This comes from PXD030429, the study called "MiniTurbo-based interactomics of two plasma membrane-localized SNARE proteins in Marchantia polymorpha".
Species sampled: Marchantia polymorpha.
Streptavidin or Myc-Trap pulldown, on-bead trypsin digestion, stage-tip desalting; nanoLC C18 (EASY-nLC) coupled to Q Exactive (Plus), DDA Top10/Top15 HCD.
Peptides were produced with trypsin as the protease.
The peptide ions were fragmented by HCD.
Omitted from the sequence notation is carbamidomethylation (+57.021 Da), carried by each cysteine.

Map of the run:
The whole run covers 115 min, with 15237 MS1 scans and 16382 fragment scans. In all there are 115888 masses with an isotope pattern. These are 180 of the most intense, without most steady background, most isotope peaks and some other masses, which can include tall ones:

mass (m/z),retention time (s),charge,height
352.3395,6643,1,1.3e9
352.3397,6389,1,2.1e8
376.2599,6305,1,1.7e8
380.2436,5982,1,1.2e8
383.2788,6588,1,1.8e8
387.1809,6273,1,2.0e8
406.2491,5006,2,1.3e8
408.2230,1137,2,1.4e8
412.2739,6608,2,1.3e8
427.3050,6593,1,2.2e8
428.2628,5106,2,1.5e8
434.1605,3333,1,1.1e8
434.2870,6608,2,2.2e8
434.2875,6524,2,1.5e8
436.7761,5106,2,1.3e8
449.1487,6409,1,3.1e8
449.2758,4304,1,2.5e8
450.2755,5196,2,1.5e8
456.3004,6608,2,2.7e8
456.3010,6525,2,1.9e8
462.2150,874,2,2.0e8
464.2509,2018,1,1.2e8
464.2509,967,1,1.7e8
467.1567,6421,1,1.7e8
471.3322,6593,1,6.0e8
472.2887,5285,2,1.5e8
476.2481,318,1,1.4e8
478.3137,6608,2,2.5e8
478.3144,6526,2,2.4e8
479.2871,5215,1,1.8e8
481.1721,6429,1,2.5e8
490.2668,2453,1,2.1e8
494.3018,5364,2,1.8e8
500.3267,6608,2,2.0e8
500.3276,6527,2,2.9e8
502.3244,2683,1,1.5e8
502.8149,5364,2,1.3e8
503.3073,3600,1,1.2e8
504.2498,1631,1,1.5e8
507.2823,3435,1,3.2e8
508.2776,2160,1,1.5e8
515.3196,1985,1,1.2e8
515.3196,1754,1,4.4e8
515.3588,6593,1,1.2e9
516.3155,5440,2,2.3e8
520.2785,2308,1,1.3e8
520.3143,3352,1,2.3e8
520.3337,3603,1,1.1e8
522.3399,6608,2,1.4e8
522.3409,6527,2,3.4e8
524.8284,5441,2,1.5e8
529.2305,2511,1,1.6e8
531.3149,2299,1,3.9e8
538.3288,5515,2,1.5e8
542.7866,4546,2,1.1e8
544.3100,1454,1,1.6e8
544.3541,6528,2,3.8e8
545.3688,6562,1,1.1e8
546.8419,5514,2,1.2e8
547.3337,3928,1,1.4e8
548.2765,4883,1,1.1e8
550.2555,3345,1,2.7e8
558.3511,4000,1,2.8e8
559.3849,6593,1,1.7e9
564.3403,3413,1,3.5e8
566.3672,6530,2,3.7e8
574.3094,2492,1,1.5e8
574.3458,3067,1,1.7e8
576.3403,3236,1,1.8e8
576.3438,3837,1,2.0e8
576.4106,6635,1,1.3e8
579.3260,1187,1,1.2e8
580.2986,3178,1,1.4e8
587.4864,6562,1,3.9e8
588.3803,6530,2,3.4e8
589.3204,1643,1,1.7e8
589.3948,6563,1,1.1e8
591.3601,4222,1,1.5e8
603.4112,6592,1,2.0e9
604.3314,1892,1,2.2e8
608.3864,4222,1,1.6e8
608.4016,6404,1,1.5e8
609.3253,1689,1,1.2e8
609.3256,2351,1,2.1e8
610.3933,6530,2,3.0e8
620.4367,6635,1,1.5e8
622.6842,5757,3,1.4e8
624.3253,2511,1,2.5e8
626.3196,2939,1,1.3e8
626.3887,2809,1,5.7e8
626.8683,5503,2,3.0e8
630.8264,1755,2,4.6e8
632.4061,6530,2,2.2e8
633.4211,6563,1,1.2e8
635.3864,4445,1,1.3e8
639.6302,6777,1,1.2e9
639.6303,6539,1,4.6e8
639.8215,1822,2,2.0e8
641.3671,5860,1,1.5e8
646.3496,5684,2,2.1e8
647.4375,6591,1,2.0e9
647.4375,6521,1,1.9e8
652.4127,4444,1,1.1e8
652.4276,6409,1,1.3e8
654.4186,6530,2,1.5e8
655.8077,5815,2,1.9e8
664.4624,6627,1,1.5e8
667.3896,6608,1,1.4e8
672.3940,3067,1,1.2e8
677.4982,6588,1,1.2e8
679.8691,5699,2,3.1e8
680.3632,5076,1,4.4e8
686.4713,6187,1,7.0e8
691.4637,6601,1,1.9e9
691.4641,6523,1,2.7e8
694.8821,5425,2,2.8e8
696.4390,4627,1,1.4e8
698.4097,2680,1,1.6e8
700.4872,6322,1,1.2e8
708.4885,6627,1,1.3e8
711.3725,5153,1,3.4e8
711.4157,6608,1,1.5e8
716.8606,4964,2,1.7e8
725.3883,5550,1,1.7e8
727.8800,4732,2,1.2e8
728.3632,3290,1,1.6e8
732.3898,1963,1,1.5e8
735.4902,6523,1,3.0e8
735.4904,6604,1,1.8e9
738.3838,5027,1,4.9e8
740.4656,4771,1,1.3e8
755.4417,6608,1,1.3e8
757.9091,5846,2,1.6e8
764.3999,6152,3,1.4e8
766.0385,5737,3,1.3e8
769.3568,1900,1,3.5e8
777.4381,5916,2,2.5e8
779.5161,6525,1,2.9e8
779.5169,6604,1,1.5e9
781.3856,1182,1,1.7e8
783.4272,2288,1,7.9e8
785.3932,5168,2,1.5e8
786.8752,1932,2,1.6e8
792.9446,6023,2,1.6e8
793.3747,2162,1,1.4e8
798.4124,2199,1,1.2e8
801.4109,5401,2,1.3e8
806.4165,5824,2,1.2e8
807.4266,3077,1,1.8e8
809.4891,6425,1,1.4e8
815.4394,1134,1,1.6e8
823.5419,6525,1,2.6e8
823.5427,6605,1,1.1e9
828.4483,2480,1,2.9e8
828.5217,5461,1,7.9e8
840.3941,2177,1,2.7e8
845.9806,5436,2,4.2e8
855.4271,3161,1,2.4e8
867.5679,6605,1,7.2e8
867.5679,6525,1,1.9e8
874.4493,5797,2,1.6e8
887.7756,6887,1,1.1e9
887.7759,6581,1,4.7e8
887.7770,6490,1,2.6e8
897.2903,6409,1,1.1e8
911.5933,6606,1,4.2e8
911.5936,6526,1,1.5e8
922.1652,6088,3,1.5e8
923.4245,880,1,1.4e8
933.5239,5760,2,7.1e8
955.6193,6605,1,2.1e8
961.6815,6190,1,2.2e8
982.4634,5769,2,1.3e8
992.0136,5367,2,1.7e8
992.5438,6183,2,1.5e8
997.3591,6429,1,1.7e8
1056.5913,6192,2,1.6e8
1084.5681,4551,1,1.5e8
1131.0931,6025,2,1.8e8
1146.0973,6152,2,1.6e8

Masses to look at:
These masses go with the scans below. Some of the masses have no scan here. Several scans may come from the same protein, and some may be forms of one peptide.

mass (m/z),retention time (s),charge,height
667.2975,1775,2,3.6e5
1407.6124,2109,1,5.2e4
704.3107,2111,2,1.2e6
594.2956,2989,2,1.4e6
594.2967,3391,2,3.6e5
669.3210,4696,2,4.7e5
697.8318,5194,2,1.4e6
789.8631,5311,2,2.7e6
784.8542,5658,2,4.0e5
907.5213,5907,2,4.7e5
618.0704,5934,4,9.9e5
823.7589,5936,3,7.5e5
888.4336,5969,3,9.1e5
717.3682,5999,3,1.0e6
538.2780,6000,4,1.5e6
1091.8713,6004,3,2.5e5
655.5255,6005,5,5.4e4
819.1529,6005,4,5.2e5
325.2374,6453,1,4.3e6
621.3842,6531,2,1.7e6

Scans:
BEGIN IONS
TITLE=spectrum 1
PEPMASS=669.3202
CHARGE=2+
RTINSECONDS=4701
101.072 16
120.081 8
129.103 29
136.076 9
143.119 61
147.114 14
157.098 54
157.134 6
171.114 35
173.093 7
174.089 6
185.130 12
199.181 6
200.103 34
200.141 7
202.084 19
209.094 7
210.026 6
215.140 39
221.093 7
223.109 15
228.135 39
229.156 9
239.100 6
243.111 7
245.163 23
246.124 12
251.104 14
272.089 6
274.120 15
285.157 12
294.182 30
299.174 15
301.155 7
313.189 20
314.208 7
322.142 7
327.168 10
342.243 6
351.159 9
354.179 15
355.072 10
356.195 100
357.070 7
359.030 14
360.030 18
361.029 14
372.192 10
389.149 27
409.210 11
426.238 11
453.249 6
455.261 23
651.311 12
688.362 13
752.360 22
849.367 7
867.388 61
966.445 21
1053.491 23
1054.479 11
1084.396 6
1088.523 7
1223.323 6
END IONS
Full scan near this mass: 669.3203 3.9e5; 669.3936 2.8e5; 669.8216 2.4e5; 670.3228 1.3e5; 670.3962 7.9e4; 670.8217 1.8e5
Leading candidate: GLNSVDTNQDFK
Conf.: almost certain
Source protein: Ubiquitin-like domain-containing protein (Mp_7g19730, A0AAF6C1J3)
Fragment matches:
101.072	immonium Q
120.081	immonium F
129.103	y_1-H2O+
143.119	a_2+
147.114	y_1+
171.114	b_2+
285.157	b_3+
294.182	y_2+
301.155	internal NSV
354.179	b_4-H2O+
372.192	b_4+
409.210	y_3+
453.249	b_5-H2O+
651.311	y_5+
752.360	y_6+
867.388	y_7+
1053.491	y_9+

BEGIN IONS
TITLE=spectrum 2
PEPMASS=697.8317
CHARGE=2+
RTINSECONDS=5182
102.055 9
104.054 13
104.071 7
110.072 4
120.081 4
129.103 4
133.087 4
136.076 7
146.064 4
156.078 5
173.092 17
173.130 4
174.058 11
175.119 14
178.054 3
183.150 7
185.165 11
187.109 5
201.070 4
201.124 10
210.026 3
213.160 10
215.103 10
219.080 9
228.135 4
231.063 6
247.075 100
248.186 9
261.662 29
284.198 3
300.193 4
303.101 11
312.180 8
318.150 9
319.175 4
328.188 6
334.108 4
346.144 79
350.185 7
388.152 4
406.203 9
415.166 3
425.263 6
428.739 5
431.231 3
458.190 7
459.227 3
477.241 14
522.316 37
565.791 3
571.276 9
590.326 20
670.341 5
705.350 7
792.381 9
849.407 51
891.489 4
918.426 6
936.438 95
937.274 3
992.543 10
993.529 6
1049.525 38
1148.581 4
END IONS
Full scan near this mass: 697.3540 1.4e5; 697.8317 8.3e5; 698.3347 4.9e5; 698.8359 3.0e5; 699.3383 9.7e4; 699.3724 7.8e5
Leading candidate: MDVLSGSDIASGSR
Conf.: almost certain
Source protein: Ubiquitin-like domain-containing protein (Mp_7g19730, A0AAF6C1J3)
Fragment matches:
104.054	immonium M
173.130	internal LS-CO
175.119	y_1+
185.165	internal VL-CO
187.109	internal DV-CO
201.124	internal LS
213.160	internal VL
215.103	internal DV
219.080	a_2+
247.075	b_2+
300.193	internal VLS
318.150	a_3+
319.175	y_3+
328.188	internal DVL
346.144	b_3+
406.203	y_4+
431.231	a_4+
459.227	b_4+
477.241	y_5+
565.791	y_12-H2O++
590.326	y_6+
705.350	y_7+
792.381	y_8+
849.407	y_9+
918.426	b_9+
936.438	y_10+
1049.525	y_11+
1148.581	y_12+

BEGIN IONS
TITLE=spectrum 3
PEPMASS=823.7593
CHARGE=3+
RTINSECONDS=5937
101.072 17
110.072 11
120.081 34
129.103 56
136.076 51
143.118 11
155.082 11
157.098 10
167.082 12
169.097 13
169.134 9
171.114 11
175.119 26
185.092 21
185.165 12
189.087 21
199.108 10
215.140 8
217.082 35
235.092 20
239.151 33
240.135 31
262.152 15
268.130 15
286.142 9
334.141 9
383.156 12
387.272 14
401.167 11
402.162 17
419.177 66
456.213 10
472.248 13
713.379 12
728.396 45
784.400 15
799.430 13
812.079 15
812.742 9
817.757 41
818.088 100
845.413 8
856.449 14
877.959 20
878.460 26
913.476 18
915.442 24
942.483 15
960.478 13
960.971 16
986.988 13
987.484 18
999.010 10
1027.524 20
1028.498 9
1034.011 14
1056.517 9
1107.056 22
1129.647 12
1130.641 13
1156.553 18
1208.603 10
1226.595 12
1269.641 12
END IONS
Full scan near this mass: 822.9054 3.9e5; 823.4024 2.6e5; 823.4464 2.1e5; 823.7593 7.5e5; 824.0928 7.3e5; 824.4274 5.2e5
Leading candidate: QKTDLEGTAQKLENGGAPEDVLR
Conf.: almost certain
Source protein: Ubiquitin-like domain-containing protein (Mp_7g19730, A0AAF6C1J3)
Fragment matches:
101.072	a_1+
169.097	internal AP
175.119	y_1+
189.087	internal TD-CO
217.082	internal TD
239.151	b_2-H2O+
240.135	b_2-NH3+
387.272	y_3+
456.213	b_4-NH3+
713.379	b_13-NH3++
728.396	y_6+
799.430	y_7+
817.757	prec-H2O+++
818.088	prec-NH3+++
856.449	y_8+
877.959	y_17++
878.460	y_17++ M+1
913.476	y_9+
942.483	y_18++
999.010	y_19++
1027.524	y_10+
1056.517	y_20++
1107.056	y_21++
1156.553	y_11+
1269.641	y_12+

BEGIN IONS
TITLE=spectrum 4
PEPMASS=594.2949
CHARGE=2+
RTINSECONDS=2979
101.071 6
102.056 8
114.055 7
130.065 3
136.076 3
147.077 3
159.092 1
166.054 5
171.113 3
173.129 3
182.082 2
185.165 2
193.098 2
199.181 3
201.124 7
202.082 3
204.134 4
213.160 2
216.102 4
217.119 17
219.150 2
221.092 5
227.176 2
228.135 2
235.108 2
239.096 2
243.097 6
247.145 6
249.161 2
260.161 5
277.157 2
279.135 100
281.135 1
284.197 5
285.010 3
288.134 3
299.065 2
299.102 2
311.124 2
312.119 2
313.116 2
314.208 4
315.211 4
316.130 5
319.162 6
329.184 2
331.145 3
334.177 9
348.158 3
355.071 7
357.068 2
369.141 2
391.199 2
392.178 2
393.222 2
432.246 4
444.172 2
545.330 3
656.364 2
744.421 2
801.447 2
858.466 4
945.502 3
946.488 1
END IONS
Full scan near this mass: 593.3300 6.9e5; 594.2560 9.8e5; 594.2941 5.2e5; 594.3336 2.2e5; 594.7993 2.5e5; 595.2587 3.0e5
Leading candidate: (ac)-AESGGAQIIDGK
Conf.: highly likely
Source protein: Uncharacterized protein (AXG93_673s1540, A0A176WIM3)
Fragment matches:
101.071	immonium Q
102.056	immonium E
114.055	b_1+
204.134	y_2+
243.097	b_2+
312.119	b_3-H2O+
319.162	y_3+
369.141	b_4-H2O+
432.246	y_4+
444.172	b_5+
545.330	y_5+
656.364	y_6-NH3+
744.421	y_7+
801.447	y_8+
858.466	y_9+
945.502	y_10+

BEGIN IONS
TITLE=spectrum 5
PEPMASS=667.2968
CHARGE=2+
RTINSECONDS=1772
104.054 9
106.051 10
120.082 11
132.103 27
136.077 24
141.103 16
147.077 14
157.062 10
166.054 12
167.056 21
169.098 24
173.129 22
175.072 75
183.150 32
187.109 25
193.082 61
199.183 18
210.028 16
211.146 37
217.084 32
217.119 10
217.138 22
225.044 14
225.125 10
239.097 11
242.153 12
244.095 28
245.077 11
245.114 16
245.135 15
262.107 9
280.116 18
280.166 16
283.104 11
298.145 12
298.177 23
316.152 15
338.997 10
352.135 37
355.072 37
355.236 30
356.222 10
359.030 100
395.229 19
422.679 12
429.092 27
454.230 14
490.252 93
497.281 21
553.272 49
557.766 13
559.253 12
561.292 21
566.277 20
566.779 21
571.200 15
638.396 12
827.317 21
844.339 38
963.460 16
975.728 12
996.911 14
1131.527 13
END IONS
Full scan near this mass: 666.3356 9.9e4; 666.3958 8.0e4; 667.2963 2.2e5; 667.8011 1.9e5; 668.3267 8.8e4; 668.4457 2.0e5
Leading candidate: TDEGNAGQAPLSSS
Conf.: highly likely
Source protein: Ubiquitin-like domain-containing protein (Mp_7g19730, A0AAF6C1J3)
Fragment matches:
106.051	y_1+
175.072	y_2-H2O+
193.082	y_2+
217.084	b_2+
262.107	y_3-H2O+
280.116	y_3+
280.166	internal PLS-H2O
298.177	internal PLS
490.252	y_5+
561.292	y_6+
571.200	b_6-NH3+
827.317	b_9-NH3+

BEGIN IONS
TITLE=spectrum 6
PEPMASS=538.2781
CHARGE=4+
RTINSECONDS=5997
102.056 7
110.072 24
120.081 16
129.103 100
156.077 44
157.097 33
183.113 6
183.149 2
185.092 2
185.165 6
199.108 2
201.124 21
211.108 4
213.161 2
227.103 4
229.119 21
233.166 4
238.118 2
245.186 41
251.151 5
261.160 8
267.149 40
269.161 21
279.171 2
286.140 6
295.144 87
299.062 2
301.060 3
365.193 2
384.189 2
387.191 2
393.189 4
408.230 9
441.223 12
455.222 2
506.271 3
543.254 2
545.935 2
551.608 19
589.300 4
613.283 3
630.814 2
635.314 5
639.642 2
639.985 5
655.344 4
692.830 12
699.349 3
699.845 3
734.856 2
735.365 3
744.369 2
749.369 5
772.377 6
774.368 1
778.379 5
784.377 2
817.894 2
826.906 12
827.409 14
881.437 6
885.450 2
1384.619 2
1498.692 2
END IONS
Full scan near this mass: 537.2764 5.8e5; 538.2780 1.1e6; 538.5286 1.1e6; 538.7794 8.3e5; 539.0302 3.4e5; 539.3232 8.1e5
Leading candidate: GVEVLPSAHIEHPESLADLH
Conf.: almost certain
Source protein: Ubiquitin-like domain-containing protein (Mp_7g19730, A0AAF6C1J3)
Fragment matches:
102.056	immonium E
110.072	immonium H
129.103	a_2+
156.077	y_1+
157.097	b_2+
183.113	internal SL-H2O
185.092	internal PS
185.165	internal VL-CO
199.108	internal PE-CO
201.124	internal SL
211.108	internal VE-H2O
213.161	internal VL
227.103	internal PE
229.119	internal VE
251.151	y_2-H2O+
269.161	y_2+
286.140	b_3+
384.189	y_3+
387.191	internal SLAD
393.189	internal PSAH
441.223	y_8++
455.222	y_4+
506.271	internal PSAHI
551.608	y_15+++
589.300	y_16+++
613.283	internal PESLAD
630.814	y_11++
635.314	internal PSAHIE
655.344	y_6+
699.349	y_12++
699.845	y_12++ M+1
734.856	y_13++
778.379	y_14++
784.377	y_7+
817.894	y_15-H2O++
826.906	y_15++
827.409	y_15++ M+1
881.437	y_8+

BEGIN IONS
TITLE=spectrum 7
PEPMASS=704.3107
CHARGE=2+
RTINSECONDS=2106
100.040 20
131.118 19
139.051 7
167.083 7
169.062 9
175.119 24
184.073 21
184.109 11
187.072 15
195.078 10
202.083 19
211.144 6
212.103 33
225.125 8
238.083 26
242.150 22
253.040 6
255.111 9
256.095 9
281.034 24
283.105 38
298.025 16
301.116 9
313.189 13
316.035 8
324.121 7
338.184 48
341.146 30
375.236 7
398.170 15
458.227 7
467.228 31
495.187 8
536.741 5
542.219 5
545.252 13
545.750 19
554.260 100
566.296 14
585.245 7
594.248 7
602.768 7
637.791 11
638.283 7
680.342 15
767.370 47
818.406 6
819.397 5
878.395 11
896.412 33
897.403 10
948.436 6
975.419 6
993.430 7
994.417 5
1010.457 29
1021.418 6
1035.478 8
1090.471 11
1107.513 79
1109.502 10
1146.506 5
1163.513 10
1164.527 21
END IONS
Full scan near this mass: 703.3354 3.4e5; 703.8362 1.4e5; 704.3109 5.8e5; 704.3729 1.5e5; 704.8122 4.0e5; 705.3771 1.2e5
Leading candidate: (ac)-GSNPNESNVEYR
Conf.: almost certain
Source protein: RRM domain-containing protein (Mp_1g18780, A0AAF6ARN9)
Fragment matches:
100.040	b_1+
169.062	b_2-H2O+
175.119	y_1+
184.073	internal SN-H2O
184.109	internal NP-CO
187.072	b_2+
202.083	internal SN
212.103	internal NP
283.105	b_3-H2O+
301.116	b_3+
338.184	y_2+
341.146	internal PNE
398.170	b_4+
467.228	y_3+
495.187	b_5-NH3+
545.252	y_9-H2O++
545.750	y_9-NH3++
554.260	y_9++
566.296	y_4+
602.768	y_10-NH3++
680.342	y_5+
767.370	y_6+
878.395	y_7-H2O+
896.412	y_7+
993.430	y_8-NH3+
1010.457	y_8+
1090.471	y_9-NH3+
1107.513	y_9+

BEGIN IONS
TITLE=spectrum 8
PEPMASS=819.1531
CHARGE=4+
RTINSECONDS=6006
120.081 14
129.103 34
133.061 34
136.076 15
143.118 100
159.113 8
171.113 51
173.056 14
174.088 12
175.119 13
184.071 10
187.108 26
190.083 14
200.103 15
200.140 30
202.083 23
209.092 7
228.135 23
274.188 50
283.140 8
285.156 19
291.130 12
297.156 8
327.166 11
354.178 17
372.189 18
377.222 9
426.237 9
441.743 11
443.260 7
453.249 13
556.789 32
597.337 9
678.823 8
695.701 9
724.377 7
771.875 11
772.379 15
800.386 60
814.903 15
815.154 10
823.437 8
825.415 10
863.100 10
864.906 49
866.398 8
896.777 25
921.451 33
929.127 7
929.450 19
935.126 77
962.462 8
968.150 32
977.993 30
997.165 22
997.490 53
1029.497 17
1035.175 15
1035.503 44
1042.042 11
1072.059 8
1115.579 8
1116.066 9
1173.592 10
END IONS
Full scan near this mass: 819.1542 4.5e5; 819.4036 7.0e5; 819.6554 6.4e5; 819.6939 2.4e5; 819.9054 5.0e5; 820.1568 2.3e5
Against scan 1, this peptide measures about 1935.96 Da heavier. Recurring here: scan 1's b_2+, b_3+ and b_4+.
Leading candidate: GLNSVDTNQDFKLLEGSVEDTEERPPEVR
Conf.: almost certain
Source protein: Ubiquitin-like domain-containing protein (Mp_7g19730, A0AAF6C1J3)
Fragment matches:
120.081	immonium F
143.118	a_2+
159.113	internal SV-CO
171.113	b_2+
174.088	internal NS-CO
175.119	y_1+
184.071	internal NS-H2O
187.108	internal SV
200.140	internal LN-CO
202.083	internal NS
228.135	internal LN
274.188	y_2+
285.156	b_3+
354.178	b_4-H2O+
372.189	b_4+
377.222	y_6++
441.743	y_7++
453.249	b_5-H2O+
556.789	y_9++
597.337	y_5+
678.823	y_11++
771.875	y_13++
772.379	y_13++ M+1
800.386	y_14++
814.903	prec-NH3++++
815.154	prec-NH3++++ M+1
863.100	y_22+++
864.906	y_15++
896.777	y_23+++
921.451	y_16++
935.126	y_24+++
968.150	y_25+++
977.993	y_17++
997.165	y_26+++
1035.175	y_27+++
1035.503	y_27+++ M+1
1042.042	y_18++
1115.579	y_19++

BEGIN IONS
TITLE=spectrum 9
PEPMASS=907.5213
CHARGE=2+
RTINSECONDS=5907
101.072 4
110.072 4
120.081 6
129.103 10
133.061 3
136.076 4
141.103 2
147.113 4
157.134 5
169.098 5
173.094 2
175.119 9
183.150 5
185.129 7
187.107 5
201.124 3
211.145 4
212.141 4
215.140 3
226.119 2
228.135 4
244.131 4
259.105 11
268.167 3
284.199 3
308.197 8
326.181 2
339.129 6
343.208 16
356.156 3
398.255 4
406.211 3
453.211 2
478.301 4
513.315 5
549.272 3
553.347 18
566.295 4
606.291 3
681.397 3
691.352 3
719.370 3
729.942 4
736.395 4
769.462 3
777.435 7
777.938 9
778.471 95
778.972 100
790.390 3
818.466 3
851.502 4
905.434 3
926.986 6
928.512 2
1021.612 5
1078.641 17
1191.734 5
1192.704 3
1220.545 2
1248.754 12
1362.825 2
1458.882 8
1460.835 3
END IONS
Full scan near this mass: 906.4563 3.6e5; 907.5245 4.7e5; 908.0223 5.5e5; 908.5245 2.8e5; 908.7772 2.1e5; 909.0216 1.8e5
Leading candidate: SGNPPLGLGLGGLQPLPAR
Conf.: almost certain
Source protein: Ubiquitin-like domain-containing protein (Mp_7g19730, A0AAF6C1J3)
Fragment matches:
101.072	immonium Q
141.103	internal PA-CO
169.098	internal PA
175.119	y_1+
183.150	internal PL-CO
211.145	internal PL
226.119	internal QP
228.135	internal GLG
259.105	b_3+
268.167	internal PLG
284.199	internal LGL
308.197	internal PPL
326.181	y_3-NH3+
339.129	b_4-NH3+
343.208	y_3+
356.156	b_4+
453.211	b_5+
478.301	internal PPLGL
549.272	b_6-NH3+
553.347	y_5+
566.295	b_6+
606.291	b_7-NH3+
681.397	y_6+
719.370	b_8-NH3+
729.942	y_15++
736.395	b_8+
778.471	y_16++
778.972	y_16++ M+1
851.502	y_8+
1021.612	y_10+
1078.641	y_11+
1191.734	y_12+
1248.754	y_13+
1458.882	y_15+

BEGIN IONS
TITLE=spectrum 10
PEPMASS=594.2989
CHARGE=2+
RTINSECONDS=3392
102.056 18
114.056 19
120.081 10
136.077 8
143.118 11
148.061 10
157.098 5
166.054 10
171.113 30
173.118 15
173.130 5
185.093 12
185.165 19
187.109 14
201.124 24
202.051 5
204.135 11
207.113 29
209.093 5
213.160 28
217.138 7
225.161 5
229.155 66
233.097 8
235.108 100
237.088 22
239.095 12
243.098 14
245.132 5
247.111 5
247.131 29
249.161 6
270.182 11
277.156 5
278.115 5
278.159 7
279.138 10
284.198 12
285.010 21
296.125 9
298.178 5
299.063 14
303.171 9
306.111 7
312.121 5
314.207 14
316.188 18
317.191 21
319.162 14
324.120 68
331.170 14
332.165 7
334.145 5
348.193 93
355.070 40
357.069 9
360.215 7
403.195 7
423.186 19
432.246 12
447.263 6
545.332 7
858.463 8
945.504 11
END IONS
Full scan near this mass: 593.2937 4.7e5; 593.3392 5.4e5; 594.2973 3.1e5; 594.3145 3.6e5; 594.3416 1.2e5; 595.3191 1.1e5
Same precursor as scan 4, but 7 min later. The peaks in common include that scan's b_1+, b_2+, y_2+, y_3+, y_4+, y_5+, y_9+ and y_10+.
Leading candidate: (ac)-AESGGAQIIDGK
Conf.: highly likely
Source protein: Uncharacterized protein (AXG93_673s1540, A0A176WIM3)
Fragment matches:
102.056	immonium E
114.056	b_1+
187.109	y_2-NH3+
204.135	y_2+
243.098	b_2+
312.121	b_3-H2O+
319.162	y_3+
432.246	y_4+
545.332	y_5+
858.463	y_9+
945.504	y_10+

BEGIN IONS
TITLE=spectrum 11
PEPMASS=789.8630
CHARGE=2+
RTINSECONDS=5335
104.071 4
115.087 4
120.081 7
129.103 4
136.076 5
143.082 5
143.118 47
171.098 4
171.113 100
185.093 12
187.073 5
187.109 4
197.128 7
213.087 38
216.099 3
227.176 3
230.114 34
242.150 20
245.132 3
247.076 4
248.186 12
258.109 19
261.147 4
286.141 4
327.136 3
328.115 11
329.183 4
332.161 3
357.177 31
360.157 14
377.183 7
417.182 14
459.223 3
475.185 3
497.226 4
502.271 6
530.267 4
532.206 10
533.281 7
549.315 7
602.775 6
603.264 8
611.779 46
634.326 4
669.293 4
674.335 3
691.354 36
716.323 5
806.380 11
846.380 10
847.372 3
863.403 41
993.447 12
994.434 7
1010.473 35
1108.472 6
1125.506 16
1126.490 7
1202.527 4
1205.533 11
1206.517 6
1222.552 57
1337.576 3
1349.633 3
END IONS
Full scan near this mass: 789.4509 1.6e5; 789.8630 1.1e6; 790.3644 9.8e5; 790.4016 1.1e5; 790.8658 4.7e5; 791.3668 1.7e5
Leading candidate: VAADPDFGDGTRFPN
Conf.: almost certain
Source protein: Ubiquitin-like domain-containing protein (Mp_7g19730, A0AAF6C1J3)
Fragment matches:
115.087	internal AA-CO
120.081	immonium F
143.082	internal AA
143.118	a_2+
171.113	b_2+
187.073	internal AD
213.087	y_2-NH3+
230.114	y_2+
242.150	b_3+
258.109	internal AAD
328.115	internal DPD
329.183	a_4+
357.177	b_4+
360.157	y_3-NH3+
377.183	y_3+
475.185	internal DPDF
497.226	y_9-NH3++
532.206	internal PDFGD
533.281	y_4+
602.775	y_11-H2O++
603.264	y_11-NH3++
611.779	y_11++
634.326	y_5+
669.293	y_12++
691.354	y_6+
716.323	b_7+
806.380	y_7+
846.380	y_8-NH3+
863.403	y_8+
993.447	y_9-NH3+
1010.473	y_9+
1108.472	y_10-NH3+
1125.506	y_10+
1205.533	y_11-NH3+
1222.552	y_11+
1337.576	y_12+

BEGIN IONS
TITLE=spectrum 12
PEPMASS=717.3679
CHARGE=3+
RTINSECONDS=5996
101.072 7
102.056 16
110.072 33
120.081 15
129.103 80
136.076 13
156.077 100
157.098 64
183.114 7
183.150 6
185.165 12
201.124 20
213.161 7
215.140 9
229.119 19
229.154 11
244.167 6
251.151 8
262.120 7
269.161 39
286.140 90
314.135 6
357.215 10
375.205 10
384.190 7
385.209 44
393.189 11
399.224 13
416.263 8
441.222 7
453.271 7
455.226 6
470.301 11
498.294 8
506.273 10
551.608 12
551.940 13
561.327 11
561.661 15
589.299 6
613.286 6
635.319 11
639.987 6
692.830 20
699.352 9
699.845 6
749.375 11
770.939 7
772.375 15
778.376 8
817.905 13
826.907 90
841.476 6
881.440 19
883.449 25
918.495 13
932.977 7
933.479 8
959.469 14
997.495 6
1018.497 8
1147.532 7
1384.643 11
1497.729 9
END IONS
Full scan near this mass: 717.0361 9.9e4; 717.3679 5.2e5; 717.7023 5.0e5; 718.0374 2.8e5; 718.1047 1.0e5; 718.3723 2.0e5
The same neutral mass as scan 6, at another charge and at about the same time. Recurring here: scan 6's y_2+, y_3+, y_4+, y_8+, y_8++, y_12++, y_14++ and y_15++.
Leading candidate: GVEVLPSAHIEHPESLADLH
Conf.: almost certain
Source protein: Ubiquitin-like domain-containing protein (Mp_7g19730, A0AAF6C1J3)
Fragment matches:
102.056	immonium E
110.072	immonium H
129.103	a_2+
156.077	y_1+
157.098	b_2+
183.114	internal SL-H2O
185.165	internal VL-CO
201.124	internal SL
213.161	internal VL
229.119	internal VE
251.151	y_2-H2O+
269.161	y_2+
286.140	b_3+
314.135	internal PES
357.215	a_4+
384.190	y_3+
385.209	b_4+
393.189	internal PSAH
441.222	y_8++
455.226	y_4+
470.301	a_5+
498.294	b_5+
506.273	internal PSAHI
613.286	internal PESLAD
635.319	internal PSAHIE
699.352	y_12++
778.376	y_14++
817.905	y_15-H2O++
826.907	y_15++
881.440	y_8+
883.449	y_16++
932.977	y_17++
933.479	y_17++ M+1
1018.497	y_9+
1147.532	y_10+

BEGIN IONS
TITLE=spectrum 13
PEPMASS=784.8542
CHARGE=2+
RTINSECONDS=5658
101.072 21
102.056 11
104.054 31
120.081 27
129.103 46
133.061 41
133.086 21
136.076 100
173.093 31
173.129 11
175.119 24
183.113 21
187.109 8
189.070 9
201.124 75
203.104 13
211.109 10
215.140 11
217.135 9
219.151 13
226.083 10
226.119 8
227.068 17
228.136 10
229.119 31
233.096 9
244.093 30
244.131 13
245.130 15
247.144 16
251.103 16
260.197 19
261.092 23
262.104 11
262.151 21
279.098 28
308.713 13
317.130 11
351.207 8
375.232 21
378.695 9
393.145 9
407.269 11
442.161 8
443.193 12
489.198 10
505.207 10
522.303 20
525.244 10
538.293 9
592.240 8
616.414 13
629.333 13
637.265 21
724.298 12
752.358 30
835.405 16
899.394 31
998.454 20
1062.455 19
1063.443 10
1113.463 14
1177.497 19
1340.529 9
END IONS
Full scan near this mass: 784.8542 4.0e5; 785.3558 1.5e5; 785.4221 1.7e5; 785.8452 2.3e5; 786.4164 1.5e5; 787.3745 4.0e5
Leading candidate: GMMGQIVQSPFMEN
Conf.: more likely than not
Source protein: Ubiquitin-like domain-containing protein (Mp_7g19730, A0AAF6C1J3), if the peptide is right
Fragment matches:
101.072	immonium Q
102.056	immonium E
104.054	immonium M
120.081	immonium F
133.061	y_1+
189.070	b_2+
244.093	y_2-H2O+
262.104	y_2+
393.145	y_3+
637.265	y_5+
724.298	y_6+

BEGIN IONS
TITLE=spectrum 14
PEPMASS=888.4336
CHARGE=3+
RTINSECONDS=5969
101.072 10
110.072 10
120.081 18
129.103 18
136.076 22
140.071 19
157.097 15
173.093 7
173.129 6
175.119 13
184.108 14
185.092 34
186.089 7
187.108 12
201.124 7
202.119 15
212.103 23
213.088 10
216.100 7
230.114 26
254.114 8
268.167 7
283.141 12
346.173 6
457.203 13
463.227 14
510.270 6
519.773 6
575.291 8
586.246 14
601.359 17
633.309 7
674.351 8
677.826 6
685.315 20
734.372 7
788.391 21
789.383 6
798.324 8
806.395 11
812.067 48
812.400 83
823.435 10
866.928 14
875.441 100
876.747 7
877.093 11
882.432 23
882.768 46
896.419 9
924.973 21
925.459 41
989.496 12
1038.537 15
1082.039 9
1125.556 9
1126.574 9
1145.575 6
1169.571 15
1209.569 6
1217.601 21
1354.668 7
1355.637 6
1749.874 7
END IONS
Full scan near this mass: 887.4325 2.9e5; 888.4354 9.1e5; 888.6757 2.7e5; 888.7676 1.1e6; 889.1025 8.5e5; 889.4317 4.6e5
Leading candidate: QTPSSGQEVPNALNAMLHNEEVAAR
Conf.: almost certain
Source protein: Ubiquitin-like domain-containing protein (Mp_7g19730, A0AAF6C1J3)
Fragment matches:
101.072	a_1+
110.072	immonium H
157.097	internal PS-CO
175.119	y_1+
185.092	internal PS
186.089	internal GQ
202.119	a_2+
212.103	b_2-H2O+
213.088	b_2-NH3+
230.114	b_2+
283.141	internal PNA
457.203	internal PSSGQ
463.227	y_8++
510.270	internal PNALN
519.773	y_9++
586.246	internal PSSGQE
674.351	y_6+
677.826	y_12++
734.372	y_13++
788.391	y_7+
798.324	b_8-NH3+
812.067	y_23+++
812.400	y_23+++ M+1
866.928	y_16-NH3++
875.441	y_16++
882.432	prec-H2O+++
882.768	prec-NH3+++
896.419	b_9-H2O+
924.973	y_17++
925.459	y_8+
989.496	y_18++
1038.537	y_9+
1082.039	y_20++
1125.556	y_21++
1169.571	y_10+
1209.569	b_23++
1217.601	y_23++
1354.668	y_12+
1749.874	y_16+

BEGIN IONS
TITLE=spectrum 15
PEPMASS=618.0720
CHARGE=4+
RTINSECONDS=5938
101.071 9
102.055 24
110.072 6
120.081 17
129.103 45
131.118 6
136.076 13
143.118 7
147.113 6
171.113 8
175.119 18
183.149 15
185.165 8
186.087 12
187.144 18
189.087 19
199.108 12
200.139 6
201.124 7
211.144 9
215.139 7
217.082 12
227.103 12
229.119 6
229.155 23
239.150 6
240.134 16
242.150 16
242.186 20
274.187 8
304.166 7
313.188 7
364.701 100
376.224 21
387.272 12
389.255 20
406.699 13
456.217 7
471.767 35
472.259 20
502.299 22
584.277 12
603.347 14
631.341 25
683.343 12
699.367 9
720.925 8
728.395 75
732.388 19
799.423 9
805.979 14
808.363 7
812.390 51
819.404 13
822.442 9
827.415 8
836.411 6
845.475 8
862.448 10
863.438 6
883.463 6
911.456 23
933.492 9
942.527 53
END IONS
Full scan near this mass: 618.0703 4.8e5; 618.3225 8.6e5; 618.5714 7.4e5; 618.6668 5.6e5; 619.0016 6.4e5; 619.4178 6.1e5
Same neutral mass as scan 3, at another charge and at about the same time. The peaks in common include scan 3's y_1+, y_3+ and y_6+.
Leading candidate: QKTDLEGTAQKLENGGAPEDVLR
Conf.: highly likely
Source protein: Ubiquitin-like domain-containing protein (Mp_7g19730, A0AAF6C1J3)
Fragment matches:
101.071	a_1+
102.055	immonium E
120.081	b_2-H2O++
175.119	y_1+
186.087	internal GGA
239.150	b_2-H2O+
240.134	b_2-NH3+
364.701	y_6++
387.272	y_3+
502.299	y_4+
631.341	y_5+
699.367	y_13++
728.395	y_6+
827.415	b_16-NH3++
911.456	b_18-NH3++
Likely also present: IQAVIEKKPELSGAVAAK (3+, m/z 618.03): y_1+ 147.113, b_2+ 242.150, b_3+ 313.188, y_7+ 603.347, y_9+ 845.475, y_10+ 942.527

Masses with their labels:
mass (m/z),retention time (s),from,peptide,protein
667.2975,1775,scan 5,TDEGNAGQAPLSSS,Ubiquitin-like domain-containing protein (A0AAF6C1J3)
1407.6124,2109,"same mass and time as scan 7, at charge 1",(ac)-GSNPNESNVEYR,RRM domain-containing protein (A0AAF6ARN9)
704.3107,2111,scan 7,(ac)-GSNPNESNVEYR,RRM domain-containing protein (A0AAF6ARN9)
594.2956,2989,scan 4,(ac)-AESGGAQIIDGK,Uncharacterized protein (A0A176WIM3)
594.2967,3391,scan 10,(ac)-AESGGAQIIDGK,Uncharacterized protein (A0A176WIM3)
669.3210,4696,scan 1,GLNSVDTNQDFK,Ubiquitin-like domain-containing protein (A0AAF6C1J3)
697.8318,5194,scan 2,MDVLSGSDIASGSR,Ubiquitin-like domain-containing protein (A0AAF6C1J3)
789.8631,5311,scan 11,VAADPDFGDGTRFPN,Ubiquitin-like domain-containing protein (A0AAF6C1J3)
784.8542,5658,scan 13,GMMGQIVQSPFMEN (uncertain),"Ubiquitin-like domain-containing protein (A0AAF6C1J3), if the peptide is right"
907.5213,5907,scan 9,SGNPPLGLGLGGLQPLPAR,Ubiquitin-like domain-containing protein (A0AAF6C1J3)
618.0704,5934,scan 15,QKTDLEGTAQKLENGGAPEDVLR,Ubiquitin-like domain-containing protein (A0AAF6C1J3)
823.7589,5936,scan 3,QKTDLEGTAQKLENGGAPEDVLR,Ubiquitin-like domain-containing protein (A0AAF6C1J3)
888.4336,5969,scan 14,QTPSSGQEVPNALNAMLHNEEVAAR,Ubiquitin-like domain-containing protein (A0AAF6C1J3)
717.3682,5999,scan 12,GVEVLPSAHIEHPESLADLH,Ubiquitin-like domain-containing protein (A0AAF6C1J3)
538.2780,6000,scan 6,GVEVLPSAHIEHPESLADLH,Ubiquitin-like domain-containing protein (A0AAF6C1J3)
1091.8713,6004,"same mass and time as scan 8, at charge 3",GLNSVDTNQDFKLLEGSVEDTEERPPEVR,Ubiquitin-like domain-containing protein (A0AAF6C1J3)
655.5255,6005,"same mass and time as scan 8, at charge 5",GLNSVDTNQDFKLLEGSVEDTEERPPEVR,Ubiquitin-like domain-containing protein (A0AAF6C1J3)
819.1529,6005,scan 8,GLNSVDTNQDFKLLEGSVEDTEERPPEVR,Ubiquitin-like domain-containing protein (A0AAF6C1J3)
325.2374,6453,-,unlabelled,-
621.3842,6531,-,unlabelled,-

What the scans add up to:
- Scans 1, 2, 3, 5, 6, 8, 9, 11, 12, 14 and 15: 9 peptides of Ubiquitin-like domain-containing protein (Mp_7g19730, A0AAF6C1J3). These scans cover residues 859-878, 883-925, 936-954, 1059-1072, 1141-1165, 1223-1245 and 1295-1309 of its 1326 residues. Scan 13 may belong here too.